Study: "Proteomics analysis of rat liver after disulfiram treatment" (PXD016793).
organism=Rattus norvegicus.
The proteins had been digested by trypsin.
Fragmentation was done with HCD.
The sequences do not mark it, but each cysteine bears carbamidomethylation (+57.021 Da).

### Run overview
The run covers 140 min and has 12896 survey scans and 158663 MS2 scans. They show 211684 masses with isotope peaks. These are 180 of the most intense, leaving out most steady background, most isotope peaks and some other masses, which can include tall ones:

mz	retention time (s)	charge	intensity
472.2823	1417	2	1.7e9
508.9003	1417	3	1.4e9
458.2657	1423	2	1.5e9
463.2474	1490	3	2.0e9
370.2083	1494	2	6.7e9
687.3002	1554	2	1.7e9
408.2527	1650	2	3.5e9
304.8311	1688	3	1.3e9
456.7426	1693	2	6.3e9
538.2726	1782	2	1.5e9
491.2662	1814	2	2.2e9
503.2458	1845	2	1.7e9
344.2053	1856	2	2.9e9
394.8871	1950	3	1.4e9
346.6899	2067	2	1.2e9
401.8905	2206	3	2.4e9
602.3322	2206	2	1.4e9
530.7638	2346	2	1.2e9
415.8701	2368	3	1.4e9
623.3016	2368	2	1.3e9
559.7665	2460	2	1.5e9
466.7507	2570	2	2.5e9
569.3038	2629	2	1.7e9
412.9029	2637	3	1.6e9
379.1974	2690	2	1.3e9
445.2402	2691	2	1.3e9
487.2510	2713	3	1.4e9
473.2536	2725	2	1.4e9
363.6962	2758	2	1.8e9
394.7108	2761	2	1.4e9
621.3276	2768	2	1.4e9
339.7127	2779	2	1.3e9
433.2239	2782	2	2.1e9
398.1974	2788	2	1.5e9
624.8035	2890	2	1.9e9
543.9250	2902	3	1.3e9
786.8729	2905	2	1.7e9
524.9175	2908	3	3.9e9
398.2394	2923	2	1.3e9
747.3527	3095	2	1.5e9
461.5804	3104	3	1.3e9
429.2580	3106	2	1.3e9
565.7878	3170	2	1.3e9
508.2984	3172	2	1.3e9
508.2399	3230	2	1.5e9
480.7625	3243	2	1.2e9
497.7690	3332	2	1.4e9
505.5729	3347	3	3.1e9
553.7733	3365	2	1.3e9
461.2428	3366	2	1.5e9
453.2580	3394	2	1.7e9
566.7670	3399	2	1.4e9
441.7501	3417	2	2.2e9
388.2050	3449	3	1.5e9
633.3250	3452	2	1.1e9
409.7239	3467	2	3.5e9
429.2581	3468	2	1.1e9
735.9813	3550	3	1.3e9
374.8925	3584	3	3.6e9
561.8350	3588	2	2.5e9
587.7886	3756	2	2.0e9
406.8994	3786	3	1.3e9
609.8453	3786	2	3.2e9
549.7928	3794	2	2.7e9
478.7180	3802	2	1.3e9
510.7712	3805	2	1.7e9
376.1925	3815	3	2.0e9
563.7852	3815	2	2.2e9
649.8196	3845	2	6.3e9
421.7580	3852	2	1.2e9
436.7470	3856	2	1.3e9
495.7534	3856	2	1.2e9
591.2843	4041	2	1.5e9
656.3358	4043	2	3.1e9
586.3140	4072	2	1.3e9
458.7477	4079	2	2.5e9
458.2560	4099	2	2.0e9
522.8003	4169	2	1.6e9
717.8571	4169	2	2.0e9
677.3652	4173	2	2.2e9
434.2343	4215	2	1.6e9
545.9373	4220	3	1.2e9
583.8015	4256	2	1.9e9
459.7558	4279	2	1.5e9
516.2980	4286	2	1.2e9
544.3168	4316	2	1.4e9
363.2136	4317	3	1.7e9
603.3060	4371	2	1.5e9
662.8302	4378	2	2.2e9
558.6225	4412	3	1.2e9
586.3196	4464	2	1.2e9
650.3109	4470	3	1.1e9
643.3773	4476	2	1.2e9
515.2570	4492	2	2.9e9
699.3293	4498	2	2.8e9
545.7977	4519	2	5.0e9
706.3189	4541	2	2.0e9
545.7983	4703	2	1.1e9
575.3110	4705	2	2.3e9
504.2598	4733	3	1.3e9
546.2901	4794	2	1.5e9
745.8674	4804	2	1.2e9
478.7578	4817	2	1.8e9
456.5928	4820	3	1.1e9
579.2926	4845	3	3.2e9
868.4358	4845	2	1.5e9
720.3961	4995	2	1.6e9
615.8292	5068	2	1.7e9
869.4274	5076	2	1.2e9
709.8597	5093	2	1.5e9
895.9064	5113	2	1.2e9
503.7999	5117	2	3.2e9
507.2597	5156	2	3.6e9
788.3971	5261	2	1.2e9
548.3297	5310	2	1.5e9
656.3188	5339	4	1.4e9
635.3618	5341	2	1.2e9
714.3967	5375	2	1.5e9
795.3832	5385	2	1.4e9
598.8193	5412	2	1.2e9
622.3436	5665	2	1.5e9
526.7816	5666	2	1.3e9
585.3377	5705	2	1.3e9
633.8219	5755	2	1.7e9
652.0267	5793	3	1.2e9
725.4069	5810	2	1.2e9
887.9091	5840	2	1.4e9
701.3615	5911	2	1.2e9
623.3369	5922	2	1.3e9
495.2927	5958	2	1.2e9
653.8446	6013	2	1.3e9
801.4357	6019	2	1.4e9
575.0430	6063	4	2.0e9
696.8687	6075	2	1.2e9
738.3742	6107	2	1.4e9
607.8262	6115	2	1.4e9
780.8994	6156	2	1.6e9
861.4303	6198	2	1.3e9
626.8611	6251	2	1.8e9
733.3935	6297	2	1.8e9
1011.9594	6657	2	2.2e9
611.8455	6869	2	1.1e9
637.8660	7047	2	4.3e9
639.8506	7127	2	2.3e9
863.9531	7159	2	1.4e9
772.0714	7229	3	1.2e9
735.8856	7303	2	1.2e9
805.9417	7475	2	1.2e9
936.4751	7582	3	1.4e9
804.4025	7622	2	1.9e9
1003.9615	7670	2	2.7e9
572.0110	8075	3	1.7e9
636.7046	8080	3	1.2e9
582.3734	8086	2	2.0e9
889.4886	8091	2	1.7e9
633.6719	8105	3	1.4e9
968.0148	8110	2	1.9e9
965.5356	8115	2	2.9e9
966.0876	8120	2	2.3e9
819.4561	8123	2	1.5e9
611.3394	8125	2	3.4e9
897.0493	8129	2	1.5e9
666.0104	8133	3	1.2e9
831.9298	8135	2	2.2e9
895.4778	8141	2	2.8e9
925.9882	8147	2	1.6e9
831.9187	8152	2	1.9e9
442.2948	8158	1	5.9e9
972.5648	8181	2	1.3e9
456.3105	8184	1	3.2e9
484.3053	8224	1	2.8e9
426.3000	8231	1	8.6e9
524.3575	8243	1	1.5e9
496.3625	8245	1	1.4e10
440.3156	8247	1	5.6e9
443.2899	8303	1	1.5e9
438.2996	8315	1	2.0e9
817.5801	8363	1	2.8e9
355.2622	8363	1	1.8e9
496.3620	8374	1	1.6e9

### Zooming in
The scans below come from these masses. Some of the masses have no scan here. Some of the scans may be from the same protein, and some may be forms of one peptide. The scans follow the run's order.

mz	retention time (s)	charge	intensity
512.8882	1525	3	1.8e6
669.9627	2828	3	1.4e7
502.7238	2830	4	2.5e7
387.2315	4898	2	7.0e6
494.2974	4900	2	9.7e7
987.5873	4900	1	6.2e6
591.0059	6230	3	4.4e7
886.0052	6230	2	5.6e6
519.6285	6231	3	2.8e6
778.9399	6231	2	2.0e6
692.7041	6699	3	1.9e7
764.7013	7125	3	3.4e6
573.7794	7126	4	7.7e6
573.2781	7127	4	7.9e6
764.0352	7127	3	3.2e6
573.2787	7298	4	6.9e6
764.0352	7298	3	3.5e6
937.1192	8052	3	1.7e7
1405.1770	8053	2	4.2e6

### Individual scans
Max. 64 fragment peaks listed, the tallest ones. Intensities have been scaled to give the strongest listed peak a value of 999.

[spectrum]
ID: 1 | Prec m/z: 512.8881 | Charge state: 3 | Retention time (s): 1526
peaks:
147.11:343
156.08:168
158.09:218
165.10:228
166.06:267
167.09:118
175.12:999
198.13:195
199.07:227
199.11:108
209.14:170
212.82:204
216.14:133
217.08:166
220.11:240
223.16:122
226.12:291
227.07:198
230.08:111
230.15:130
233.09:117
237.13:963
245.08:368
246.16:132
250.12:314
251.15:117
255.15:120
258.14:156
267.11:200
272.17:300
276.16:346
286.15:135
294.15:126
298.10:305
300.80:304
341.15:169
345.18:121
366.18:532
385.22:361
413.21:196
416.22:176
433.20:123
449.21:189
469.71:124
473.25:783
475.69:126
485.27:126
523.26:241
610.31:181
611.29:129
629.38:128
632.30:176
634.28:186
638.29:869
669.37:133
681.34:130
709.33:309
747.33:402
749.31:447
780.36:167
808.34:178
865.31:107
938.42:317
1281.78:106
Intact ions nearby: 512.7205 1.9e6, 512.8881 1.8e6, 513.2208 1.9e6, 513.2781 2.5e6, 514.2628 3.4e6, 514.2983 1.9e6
Match: PQDEEPCAHPNSR, probability 0.99
From: Phosphoenolpyruvate carboxykinase, cytosolic [GTP] (Pck1, P07379)
Peak annotations: 158.09 = y1-17; 175.12 = y1; 198.13 = a2; 226.12 = b2; 341.15 = b3; 469.71 = y8(2+); 473.25 = y4; 610.31 = y5; 681.34 = y6; 938.42 = y8

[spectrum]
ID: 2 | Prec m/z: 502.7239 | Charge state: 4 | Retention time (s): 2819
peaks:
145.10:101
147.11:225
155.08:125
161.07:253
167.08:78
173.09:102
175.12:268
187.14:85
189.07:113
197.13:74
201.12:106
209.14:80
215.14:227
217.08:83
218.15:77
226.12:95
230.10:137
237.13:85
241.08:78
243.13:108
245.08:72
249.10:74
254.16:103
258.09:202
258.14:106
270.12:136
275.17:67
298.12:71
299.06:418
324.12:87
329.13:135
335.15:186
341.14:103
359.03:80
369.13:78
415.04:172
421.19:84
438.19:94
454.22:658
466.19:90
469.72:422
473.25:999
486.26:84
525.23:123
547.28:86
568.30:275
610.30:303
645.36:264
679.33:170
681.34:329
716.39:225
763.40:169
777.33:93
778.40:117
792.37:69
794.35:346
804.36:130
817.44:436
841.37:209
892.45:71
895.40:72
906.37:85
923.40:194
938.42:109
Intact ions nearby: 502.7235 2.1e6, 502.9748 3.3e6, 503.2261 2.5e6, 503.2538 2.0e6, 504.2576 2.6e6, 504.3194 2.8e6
Compared with scan 1, this peptide measures about 471.22 Da heavier. The peaks in common include that scan's y1, y4, y5, y6, y8 and y8(2+).
Match: EWRPQDEEPCAHPNSR, probability 0.90
From: Phosphoenolpyruvate carboxykinase, cytosolic [GTP] (Pck1, P07379)
Peak annotations: 175.12 = y1; 298.12 = b2-18; 329.13 = internal PCA; 341.14 = internal PQD; 369.13 = internal CAH; 421.19 = y7(2+); 454.22 = b3-18; 466.19 = internal PCAH; 469.72 = y8(2+); 473.25 = y4; 525.23 = y9-18(2+); 568.30 = internal WRPQ; 610.30 = y5; 679.33 = b5-18; 681.34 = y6; 794.35 = b6-18; 841.37 = y7; 923.40 = b7-18; 938.42 = y8

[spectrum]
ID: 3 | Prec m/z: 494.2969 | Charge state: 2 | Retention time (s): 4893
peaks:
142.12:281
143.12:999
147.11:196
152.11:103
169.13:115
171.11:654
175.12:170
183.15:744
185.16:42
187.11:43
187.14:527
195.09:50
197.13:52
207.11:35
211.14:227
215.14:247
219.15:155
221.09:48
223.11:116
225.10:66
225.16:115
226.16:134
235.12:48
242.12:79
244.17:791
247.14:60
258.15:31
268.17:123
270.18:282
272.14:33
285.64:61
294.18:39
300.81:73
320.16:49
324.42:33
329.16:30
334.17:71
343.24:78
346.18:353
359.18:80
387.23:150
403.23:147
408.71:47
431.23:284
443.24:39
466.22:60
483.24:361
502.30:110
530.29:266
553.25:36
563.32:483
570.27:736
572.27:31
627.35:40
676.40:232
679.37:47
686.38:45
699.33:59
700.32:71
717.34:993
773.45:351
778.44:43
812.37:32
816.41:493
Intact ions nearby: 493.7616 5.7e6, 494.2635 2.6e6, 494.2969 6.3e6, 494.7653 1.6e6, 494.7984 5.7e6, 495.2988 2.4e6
Match: LTPIGYVPK, probability 0.99
From: Phosphoenolpyruvate carboxykinase, cytosolic [GTP] (Pck1, P07379)
Peak annotations: 147.11 = y1; 187.14 = a2; 197.13 = b2-18; 215.14 = b2; 226.16 = y2-18; 244.17 = y2; 268.17 = internal PIG; 294.18 = b3-18; 320.16 = internal GYV; 334.17 = internal IGY; 343.24 = y3; 387.23 = y7(2+); 431.23 = internal PIGY; 530.29 = internal PIGYV; 563.32 = y5; 627.35 = b6-18; 676.40 = y6; 773.45 = y7

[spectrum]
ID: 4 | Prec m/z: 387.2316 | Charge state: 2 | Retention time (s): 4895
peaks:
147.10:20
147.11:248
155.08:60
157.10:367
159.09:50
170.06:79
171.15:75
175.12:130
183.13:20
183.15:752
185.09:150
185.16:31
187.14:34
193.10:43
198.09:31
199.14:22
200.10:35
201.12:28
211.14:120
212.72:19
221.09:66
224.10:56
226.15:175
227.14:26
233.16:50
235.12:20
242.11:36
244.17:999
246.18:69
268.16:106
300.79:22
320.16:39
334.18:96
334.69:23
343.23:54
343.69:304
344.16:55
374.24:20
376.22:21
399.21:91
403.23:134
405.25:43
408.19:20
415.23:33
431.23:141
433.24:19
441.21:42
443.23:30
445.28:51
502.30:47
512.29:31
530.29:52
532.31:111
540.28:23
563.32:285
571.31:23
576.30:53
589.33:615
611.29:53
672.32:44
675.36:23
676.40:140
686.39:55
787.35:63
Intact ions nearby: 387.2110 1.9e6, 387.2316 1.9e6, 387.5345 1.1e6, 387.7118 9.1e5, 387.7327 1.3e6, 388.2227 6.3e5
Against scan 3, this peptide measures about 214.13 Da lighter. The two peak together, so the shorter may have broken off the longer in the ion source. Shared peaks include that scan's y1, y2, y3, y5 and y6.
Match: PIGYVPK, probability 0.99
From: Phosphoenolpyruvate carboxykinase, cytosolic [GTP] (Pck1, P07379)
Peak annotations: 147.11 = y1; 183.15 = a2; 193.10 = internal GY-28; 211.14 = b2; 221.09 = internal GY; 226.15 = y2-18; 227.14 = y2-17; 244.17 = y2; 268.16 = b3; 320.16 = internal GYV; 334.18 = internal IGY; 343.23 = y3; 403.23 = a4; 431.23 = b4; 433.24 = internal IGYV; 502.30 = a5; 512.29 = b5-18; 530.29 = b5; 563.32 = y5; 676.40 = y6

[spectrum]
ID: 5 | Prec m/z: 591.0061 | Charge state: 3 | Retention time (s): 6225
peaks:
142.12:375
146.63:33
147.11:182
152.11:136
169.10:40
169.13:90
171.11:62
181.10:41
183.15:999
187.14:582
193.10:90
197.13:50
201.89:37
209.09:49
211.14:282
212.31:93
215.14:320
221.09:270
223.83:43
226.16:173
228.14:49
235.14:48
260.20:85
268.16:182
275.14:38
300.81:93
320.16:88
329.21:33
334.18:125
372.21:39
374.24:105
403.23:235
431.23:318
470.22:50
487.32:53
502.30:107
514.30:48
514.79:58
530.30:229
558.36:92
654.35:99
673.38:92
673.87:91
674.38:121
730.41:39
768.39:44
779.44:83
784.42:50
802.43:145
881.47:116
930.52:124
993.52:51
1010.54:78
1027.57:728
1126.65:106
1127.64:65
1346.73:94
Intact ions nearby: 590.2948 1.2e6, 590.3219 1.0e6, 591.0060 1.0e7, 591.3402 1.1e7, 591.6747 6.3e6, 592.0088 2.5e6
Compared with scan 3, the neutral mass is about 783.42 Da heavier. Recurring here: that scan's b2 and y1. Moved by the same mass: scan 3's y2 to 1027.57 (y9 here), y3 to 1126.65 (y10 here), y5 to 1346.73 (y12 here).
Match: LTPIGYVPKEDALNLK, probability 0.99
From: Phosphoenolpyruvate carboxykinase, cytosolic [GTP] (Pck1, P07379)
Peak annotations: 147.11 = y1; 187.14 = a2; 197.13 = b2-18; 215.14 = b2; 260.20 = y2; 268.16 = internal PIG; 320.16 = internal GYV; 334.18 = internal IGY; 374.24 = y3; 431.23 = internal PIGY; 470.22 = internal PKED; 487.32 = y4; 514.30 = y9(2+); 530.30 = internal PIGYV; 558.36 = y5; 654.35 = internal PKEDAL; 673.38 = y6; 673.87 = y12(2+); 730.41 = y13(2+); 784.42 = y7-18; 802.43 = y7; 930.52 = y8; 1010.54 = y9-17; 1027.57 = y9; 1126.65 = y10; 1346.73 = y12

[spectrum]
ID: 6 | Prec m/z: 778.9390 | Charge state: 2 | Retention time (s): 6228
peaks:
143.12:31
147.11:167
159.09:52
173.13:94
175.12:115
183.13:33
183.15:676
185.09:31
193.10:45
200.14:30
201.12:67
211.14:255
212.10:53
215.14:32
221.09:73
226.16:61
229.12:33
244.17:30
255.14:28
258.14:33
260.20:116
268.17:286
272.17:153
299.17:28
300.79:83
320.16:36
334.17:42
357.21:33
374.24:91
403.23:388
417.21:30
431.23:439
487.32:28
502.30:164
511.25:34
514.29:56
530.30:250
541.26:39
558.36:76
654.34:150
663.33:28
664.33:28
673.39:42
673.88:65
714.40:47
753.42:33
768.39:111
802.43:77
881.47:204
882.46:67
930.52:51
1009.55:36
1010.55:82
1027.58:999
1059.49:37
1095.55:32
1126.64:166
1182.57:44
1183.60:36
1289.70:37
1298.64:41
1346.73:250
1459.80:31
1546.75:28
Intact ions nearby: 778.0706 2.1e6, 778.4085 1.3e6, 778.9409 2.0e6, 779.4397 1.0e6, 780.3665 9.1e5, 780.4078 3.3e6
Compared with scan 5, the neutral mass is about 214.13 Da lighter. The two peak together, so the shorter may have broken off the longer in the ion source. Recurring here: that scan's y6, y7, y8, y9, y9(2+), y10, y12 and y12(2+).
Match: PIGYVPKEDALNLK, probability 0.99
From: Phosphoenolpyruvate carboxykinase, cytosolic [GTP] (Pck1, P07379)
Peak annotations: 147.11 = y1; 183.15 = a2; 193.10 = internal GY-28; 211.14 = b2; 221.09 = internal GY; 226.16 = internal PK; 258.14 = internal KE; 260.20 = y2; 268.17 = b3; 299.17 = internal ALN; 320.16 = internal GYV; 334.17 = internal IGY; 357.21 = y3-17; 374.24 = y3; 403.23 = a4; 417.21 = internal GYVP; 431.23 = b4; 487.32 = y4; 502.30 = a5; 514.29 = y9(2+); 530.30 = b5; 541.26 = internal PKEDA; 558.36 = y5; 654.34 = internal PKEDAL; 673.39 = y6; 673.88 = y12(2+); 802.43 = y7; 930.52 = y8; 1010.55 = y9-17; 1027.58 = y9; 1126.64 = y10; 1289.70 = y11; 1346.73 = y12; 1459.80 = y13

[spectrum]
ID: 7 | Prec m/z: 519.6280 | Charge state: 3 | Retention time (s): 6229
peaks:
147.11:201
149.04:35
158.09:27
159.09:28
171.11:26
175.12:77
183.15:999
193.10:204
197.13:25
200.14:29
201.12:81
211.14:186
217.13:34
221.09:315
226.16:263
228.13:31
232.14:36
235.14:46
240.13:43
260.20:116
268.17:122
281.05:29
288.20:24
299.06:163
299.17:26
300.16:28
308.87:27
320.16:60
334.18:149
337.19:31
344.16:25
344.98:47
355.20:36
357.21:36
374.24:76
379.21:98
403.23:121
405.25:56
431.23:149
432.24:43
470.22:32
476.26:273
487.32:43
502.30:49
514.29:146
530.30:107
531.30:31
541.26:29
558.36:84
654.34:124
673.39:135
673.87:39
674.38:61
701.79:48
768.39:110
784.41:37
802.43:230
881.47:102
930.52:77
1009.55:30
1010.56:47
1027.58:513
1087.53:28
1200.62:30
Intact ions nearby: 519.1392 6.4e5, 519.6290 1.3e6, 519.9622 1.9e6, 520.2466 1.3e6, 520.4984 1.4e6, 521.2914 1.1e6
The same neutral mass as scan 6, in a different charge state and at about the same time. Recurring here: that scan's y4, y5, y6, y7, y8, y9, y9(2+) and y12(2+).
Match: PIGYVPKEDALNLK, probability 0.99
From: Phosphoenolpyruvate carboxykinase, cytosolic [GTP] (Pck1, P07379)
Peak annotations: 147.11 = y1; 171.11 = internal IG; 183.15 = a2; 193.10 = internal GY-28; 197.13 = internal VP; 200.14 = internal LN-28; 211.14 = b2; 221.09 = internal GY; 226.16 = internal PK; 228.13 = internal LN; 260.20 = y2; 268.17 = b3; 299.17 = internal ALN; 300.16 = internal DAL; 320.16 = internal GYV; 334.18 = internal IGY; 337.19 = internal PKE-18; 355.20 = internal PKE; 357.21 = y3-17; 374.24 = y3; 403.23 = a4; 431.23 = b4; 470.22 = internal PKED; 487.32 = y4; 502.30 = a5; 514.29 = y9(2+); 530.30 = b5; 541.26 = internal PKEDA; 558.36 = y5; 673.39 = y6; 673.87 = y12(2+); 784.41 = y7-18; 802.43 = y7; 930.52 = y8; 1009.55 = y9-18; 1010.56 = y9-17; 1027.58 = y9

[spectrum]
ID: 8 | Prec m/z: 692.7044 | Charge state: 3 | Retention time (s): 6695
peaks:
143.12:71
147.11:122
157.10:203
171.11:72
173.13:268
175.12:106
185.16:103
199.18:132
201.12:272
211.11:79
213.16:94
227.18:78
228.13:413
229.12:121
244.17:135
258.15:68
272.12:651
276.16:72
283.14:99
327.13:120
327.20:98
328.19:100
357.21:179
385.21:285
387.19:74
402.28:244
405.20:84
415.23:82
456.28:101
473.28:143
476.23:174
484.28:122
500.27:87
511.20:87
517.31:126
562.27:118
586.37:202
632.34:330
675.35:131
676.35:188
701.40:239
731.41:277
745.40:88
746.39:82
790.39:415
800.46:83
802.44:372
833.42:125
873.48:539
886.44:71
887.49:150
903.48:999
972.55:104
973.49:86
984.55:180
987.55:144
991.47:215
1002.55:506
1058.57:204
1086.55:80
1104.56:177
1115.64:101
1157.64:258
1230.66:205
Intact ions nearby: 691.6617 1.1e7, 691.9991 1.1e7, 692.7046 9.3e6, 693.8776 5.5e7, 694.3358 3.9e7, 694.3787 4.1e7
Match: ESQFLKEELVAAVDDVRK, probability 0.99
From: Catenin alpha-1 (Ctnna1, Q5U302)
Peak annotations: 147.11 = y1; 327.13 = b3-18; 387.19 = internal KEE; 402.28 = y3; 500.27 = internal LKEE; 517.31 = y4; 632.34 = y5; 731.41 = y6; 802.44 = y7; 873.48 = y8; 972.55 = y9; 991.47 = b8; 1086.55 = b9-18; 1104.56 = b9

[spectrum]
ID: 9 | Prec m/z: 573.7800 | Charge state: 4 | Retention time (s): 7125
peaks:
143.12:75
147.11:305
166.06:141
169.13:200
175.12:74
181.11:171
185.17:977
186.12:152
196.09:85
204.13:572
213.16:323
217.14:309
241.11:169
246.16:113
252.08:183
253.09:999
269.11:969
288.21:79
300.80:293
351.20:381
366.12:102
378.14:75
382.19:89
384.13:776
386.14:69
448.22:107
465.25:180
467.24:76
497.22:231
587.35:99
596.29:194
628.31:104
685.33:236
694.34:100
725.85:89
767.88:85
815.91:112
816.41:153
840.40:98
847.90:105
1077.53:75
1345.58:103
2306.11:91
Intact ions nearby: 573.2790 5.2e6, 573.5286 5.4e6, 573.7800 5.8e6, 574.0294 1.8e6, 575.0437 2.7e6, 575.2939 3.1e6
Match: VIMHDPFAM(ox)RPFFGYNFGK picked at isotope +2, probability 0.90 or VIMHDPFAMRP(ox)FFGYNFGK picked at isotope +2, probability 0.05
From: Phosphoenolpyruvate carboxykinase, cytosolic [GTP] (Pck1, P07379)
Peak annotations (first sequence): 147.11 = y1; 185.17 = a2; 186.12 = y2-18; 204.13 = y2; 213.16 = b2; 351.20 = y3; 382.19 = internal IMH; 384.13 = internal MHD; 448.22 = y4-17; 465.25 = y4; 497.22 = internal IMHD; 596.29 = b5; 628.31 = y5; 685.33 = y6; 725.85 = y12(2+); 815.91 = y14-64(2+); 816.41 = y14-64(2+)+i; 840.40 = b7; 847.90 = y14(2+)

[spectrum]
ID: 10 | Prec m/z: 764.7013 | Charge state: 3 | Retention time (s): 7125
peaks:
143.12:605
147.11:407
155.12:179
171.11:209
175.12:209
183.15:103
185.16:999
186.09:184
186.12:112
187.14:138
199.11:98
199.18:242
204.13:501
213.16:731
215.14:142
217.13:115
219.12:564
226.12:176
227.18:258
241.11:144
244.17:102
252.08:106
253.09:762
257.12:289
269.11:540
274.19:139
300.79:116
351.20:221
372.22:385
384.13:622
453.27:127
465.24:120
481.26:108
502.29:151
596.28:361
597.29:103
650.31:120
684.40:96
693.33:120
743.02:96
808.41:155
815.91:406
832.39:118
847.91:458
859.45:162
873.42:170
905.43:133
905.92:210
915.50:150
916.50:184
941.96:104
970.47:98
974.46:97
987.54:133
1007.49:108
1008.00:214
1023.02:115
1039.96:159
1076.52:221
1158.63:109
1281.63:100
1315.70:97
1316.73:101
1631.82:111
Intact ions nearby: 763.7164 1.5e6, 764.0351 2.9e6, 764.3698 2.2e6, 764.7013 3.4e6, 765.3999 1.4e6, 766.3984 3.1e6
Match: VIMHDPFAM(ox)RPFFGYNFGK picked at isotope +2, probability 0.90 or VIMHDP(ox)FAMRPFFGYNFGK picked at isotope +2, probability 0.05
From: Phosphoenolpyruvate carboxykinase, cytosolic [GTP] (Pck1, P07379)
Peak annotations (first sequence): 147.11 = y1; 185.16 = a2; 186.12 = y2-18; 204.13 = y2; 213.16 = b2; 351.20 = y3; 384.13 = internal MHD; 453.27 = a4; 465.24 = y4; 481.26 = b4; 596.28 = b5; 815.91 = y14-64(2+); 847.91 = y14(2+); 873.42 = y15-64(2+); 905.43 = y15(2+); 970.47 = b16(2+); 1076.52 = y9

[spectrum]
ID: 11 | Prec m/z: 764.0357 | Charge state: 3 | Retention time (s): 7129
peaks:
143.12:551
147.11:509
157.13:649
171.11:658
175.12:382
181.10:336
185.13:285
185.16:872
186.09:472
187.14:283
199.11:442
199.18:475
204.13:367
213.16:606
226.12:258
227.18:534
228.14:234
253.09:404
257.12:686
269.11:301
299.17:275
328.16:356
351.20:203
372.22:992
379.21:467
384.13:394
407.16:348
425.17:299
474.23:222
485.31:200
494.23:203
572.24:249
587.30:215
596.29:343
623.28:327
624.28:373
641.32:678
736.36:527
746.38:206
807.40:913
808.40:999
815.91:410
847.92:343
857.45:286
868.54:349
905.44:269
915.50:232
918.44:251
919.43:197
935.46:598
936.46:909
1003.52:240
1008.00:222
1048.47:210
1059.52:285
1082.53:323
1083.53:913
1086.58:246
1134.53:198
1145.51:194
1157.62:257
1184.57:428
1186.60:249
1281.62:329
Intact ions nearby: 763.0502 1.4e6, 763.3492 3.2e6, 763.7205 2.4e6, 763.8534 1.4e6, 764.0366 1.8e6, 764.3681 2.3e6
Match: VIMHDPFAM(ox)RPFFGYNFGK, probability 0.90
From: Phosphoenolpyruvate carboxykinase, cytosolic [GTP] (Pck1, P07379)
Peak annotations: 147.11 = y1; 185.16 = a2; 204.13 = y2; 213.16 = b2; 351.20 = y3; 596.29 = b5; 847.92 = y14(2+); 905.44 = y15(2+)

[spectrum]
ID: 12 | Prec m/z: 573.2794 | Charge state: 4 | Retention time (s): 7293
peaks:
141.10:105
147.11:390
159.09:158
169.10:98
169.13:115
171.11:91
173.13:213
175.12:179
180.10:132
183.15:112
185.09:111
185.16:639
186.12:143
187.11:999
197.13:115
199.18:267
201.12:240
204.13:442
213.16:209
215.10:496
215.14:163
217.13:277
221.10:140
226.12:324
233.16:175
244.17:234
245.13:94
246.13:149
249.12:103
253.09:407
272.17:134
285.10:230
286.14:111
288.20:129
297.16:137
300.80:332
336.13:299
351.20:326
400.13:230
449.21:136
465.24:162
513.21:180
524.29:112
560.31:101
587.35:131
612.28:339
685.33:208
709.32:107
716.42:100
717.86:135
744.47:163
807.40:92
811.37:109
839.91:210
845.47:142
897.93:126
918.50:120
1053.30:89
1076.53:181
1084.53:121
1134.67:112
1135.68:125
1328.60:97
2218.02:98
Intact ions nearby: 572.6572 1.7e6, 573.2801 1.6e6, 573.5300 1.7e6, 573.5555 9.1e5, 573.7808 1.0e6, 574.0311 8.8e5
Same neutral mass as scan 11, in a different charge state, but 3 min later. A modification may sit on another residue here, which would move the fragments between the two sites. Recurring here: that scan's b2, y1, y2 and y3.
Match: VIM(ox)HDPFAMRPFFGYNFGK, probability 0.99
From: Phosphoenolpyruvate carboxykinase, cytosolic [GTP] (Pck1, P07379)
Peak annotations: 147.11 = y1; 185.16 = a2; 186.12 = y2-18; 187.11 = y2-17; 204.13 = y2; 213.16 = b2; 351.20 = y3; 400.13 = internal M(ox)HD; 465.24 = y4; 513.21 = internal IM(ox)HD; 612.28 = b5; 685.33 = y6; 709.32 = b6; 717.86 = y12(2+); 839.91 = y14(2+); 1076.53 = y9

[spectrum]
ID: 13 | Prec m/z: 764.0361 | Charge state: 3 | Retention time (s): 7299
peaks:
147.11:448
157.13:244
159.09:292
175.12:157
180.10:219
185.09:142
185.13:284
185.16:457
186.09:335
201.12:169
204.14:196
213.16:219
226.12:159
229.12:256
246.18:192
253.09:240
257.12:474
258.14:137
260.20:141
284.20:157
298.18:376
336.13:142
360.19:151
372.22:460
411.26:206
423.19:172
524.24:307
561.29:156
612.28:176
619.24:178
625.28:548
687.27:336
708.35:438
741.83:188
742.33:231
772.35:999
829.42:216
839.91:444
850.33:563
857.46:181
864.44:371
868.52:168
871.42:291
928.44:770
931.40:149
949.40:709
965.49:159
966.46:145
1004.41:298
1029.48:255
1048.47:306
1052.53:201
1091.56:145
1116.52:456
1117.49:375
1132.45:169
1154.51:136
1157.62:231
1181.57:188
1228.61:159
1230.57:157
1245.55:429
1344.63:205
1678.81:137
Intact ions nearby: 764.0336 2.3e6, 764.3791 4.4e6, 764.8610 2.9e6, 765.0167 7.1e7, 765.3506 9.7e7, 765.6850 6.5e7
The same precursor as scan 11, but 3 min later. A modification may sit on another residue here, which would move the fragments between the two sites. The peaks in common include scan 11's b2, y1 and y2.
Match: VIM(ox)HDPFAMRPFFGYNFGK, probability 0.90
From: Phosphoenolpyruvate carboxykinase, cytosolic [GTP] (Pck1, P07379)
Peak annotations: 147.11 = y1; 185.16 = a2; 204.14 = y2; 213.16 = b2; 360.19 = b3; 612.28 = b5; 839.91 = y14(2+); 1678.81 = y14

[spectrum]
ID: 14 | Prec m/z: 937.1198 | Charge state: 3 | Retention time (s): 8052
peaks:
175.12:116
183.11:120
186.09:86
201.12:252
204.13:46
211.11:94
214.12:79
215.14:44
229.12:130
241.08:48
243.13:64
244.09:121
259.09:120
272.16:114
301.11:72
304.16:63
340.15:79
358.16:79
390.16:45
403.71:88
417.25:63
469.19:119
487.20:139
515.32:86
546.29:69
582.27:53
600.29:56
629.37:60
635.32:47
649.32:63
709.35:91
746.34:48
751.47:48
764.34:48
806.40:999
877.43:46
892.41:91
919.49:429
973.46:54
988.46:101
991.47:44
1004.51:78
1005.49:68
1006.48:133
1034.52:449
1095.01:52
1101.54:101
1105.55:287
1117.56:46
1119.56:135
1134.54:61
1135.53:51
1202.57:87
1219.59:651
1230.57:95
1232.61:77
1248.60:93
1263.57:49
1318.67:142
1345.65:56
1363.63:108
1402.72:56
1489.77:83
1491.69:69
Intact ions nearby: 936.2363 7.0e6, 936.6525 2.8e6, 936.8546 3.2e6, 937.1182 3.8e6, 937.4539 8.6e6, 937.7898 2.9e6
Match: EVEEIDKYLEDQVNADLPYEIER, probability 0.99
From: Phosphoenolpyruvate carboxykinase, cytosolic [GTP] (Pck1, P07379)
Peak annotations: 175.12 = y1; 186.09 = internal NA; 201.12 = a2; 211.11 = b2-18; 214.12 = internal VN; 215.14 = internal EI-28; 229.12 = b2; 241.08 = internal EE-18; 243.13 = internal EI; 244.09 = internal DQ; 259.09 = internal EE; 301.11 = internal NAD; 304.16 = y2; 340.15 = b3-18; 358.16 = b3; 390.16 = internal PYE; 403.71 = y6(2+); 417.25 = y3; 469.19 = b4-18; 487.20 = b4; 546.29 = y4; 582.27 = b5-18; 600.29 = b5; 709.35 = y5; 746.34 = b12(2+); 806.40 = y6; 919.49 = y7; 988.46 = b8-18; 1006.48 = b8; 1034.52 = y8; 1101.54 = b9-18; 1105.55 = y9; 1119.56 = b9; 1202.57 = y10-17; 1219.59 = y10; 1248.60 = b10; 1318.67 = y11; 1363.63 = b11; 1491.69 = b12

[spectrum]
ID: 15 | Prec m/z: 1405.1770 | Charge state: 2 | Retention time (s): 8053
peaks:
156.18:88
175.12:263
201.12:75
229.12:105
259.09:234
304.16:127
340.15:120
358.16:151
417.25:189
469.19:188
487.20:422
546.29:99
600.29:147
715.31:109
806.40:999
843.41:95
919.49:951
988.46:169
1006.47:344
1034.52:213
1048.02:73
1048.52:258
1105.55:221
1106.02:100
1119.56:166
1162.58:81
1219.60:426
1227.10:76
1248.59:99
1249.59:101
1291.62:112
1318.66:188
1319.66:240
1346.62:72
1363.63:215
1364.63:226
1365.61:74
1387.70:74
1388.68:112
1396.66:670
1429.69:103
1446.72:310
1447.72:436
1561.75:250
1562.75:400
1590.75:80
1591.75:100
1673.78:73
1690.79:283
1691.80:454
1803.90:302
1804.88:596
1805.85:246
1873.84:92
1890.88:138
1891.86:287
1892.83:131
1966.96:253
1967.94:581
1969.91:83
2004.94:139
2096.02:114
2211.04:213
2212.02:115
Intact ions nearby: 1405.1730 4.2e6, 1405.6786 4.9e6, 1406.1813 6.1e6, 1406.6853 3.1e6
The same neutral mass as scan 14, in a different charge state and at about the same time. Shared peaks include that scan's y3, y4, y6, y7, y8, y9, y10 and y11.
Match: EVEEIDKYLEDQVNADLPYEIER, probability 0.99
From: Phosphoenolpyruvate carboxykinase, cytosolic [GTP] (Pck1, P07379)
Peak annotations: 175.12 = y1; 201.12 = a2; 229.12 = b2; 259.09 = internal EE; 304.16 = y2; 340.15 = b3-18; 358.16 = b3; 417.25 = y3; 469.19 = b4-18; 487.20 = b4; 546.29 = y4; 600.29 = b5; 715.31 = b6; 806.40 = y6; 843.41 = b7; 919.49 = y7; 988.46 = b8-18; 1006.47 = b8; 1034.52 = y8; 1048.02 = y17(2+); 1105.55 = y9; 1119.56 = b9; 1219.60 = y10; 1248.59 = b10; 1249.59 = b10+i; 1318.66 = y11; 1319.66 = y11+i; 1363.63 = b11; 1364.63 = b11+i; 1396.66 = precursor-17(2+); 1429.69 = y12-17; 1446.72 = y12; 1447.72 = y12+i; 1561.75 = y13; 1562.75 = y13+i; 1590.75 = b13; 1591.75 = b13+i; 1673.78 = y14-17; 1690.79 = y14; 1691.80 = y14+i; 1873.84 = b16-17

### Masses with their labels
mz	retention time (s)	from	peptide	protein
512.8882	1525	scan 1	PQDEEPCAHPNSR	Pck1
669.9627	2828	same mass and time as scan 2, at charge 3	EWRPQDEEPCAHPNSR	Pck1
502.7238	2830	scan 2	EWRPQDEEPCAHPNSR	Pck1
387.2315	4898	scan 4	PIGYVPK	Pck1
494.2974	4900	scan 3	LTPIGYVPK	Pck1
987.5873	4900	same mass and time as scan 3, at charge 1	LTPIGYVPK	Pck1
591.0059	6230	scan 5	LTPIGYVPKEDALNLK	Pck1
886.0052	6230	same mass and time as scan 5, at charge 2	LTPIGYVPKEDALNLK	Pck1
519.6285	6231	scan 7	PIGYVPKEDALNLK	Pck1
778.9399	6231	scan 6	PIGYVPKEDALNLK	Pck1
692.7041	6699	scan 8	ESQFLKEELVAAVDDVRK	Ctnna1
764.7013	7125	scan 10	VIMHDPFAM(ox)RPFFGYNFGK picked at isotope +2 (site uncertain)	Pck1
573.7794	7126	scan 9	VIMHDPFAM(ox)RPFFGYNFGK picked at isotope +2 (site uncertain)	Pck1
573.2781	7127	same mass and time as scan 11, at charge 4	VIMHDPFAM(ox)RPFFGYNFGK	Pck1
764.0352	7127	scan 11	VIMHDPFAM(ox)RPFFGYNFGK	Pck1
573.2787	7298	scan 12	VIM(ox)HDPFAMRPFFGYNFGK	Pck1
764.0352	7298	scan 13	VIM(ox)HDPFAMRPFFGYNFGK	Pck1
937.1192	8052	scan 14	EVEEIDKYLEDQVNADLPYEIER	Pck1
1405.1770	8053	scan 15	EVEEIDKYLEDQVNADLPYEIER	Pck1

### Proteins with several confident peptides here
- Scans 1, 2, 3, 4, 5, 6, 7, 9, 10, 11, 12, 13, 14 and 15: 8 peptides of Phosphoenolpyruvate carboxykinase, cytosolic [GTP] (Pck1, P07379). These scans cover residues 390-405, 474-492, 552-567 and 588-610 of its 622 residues.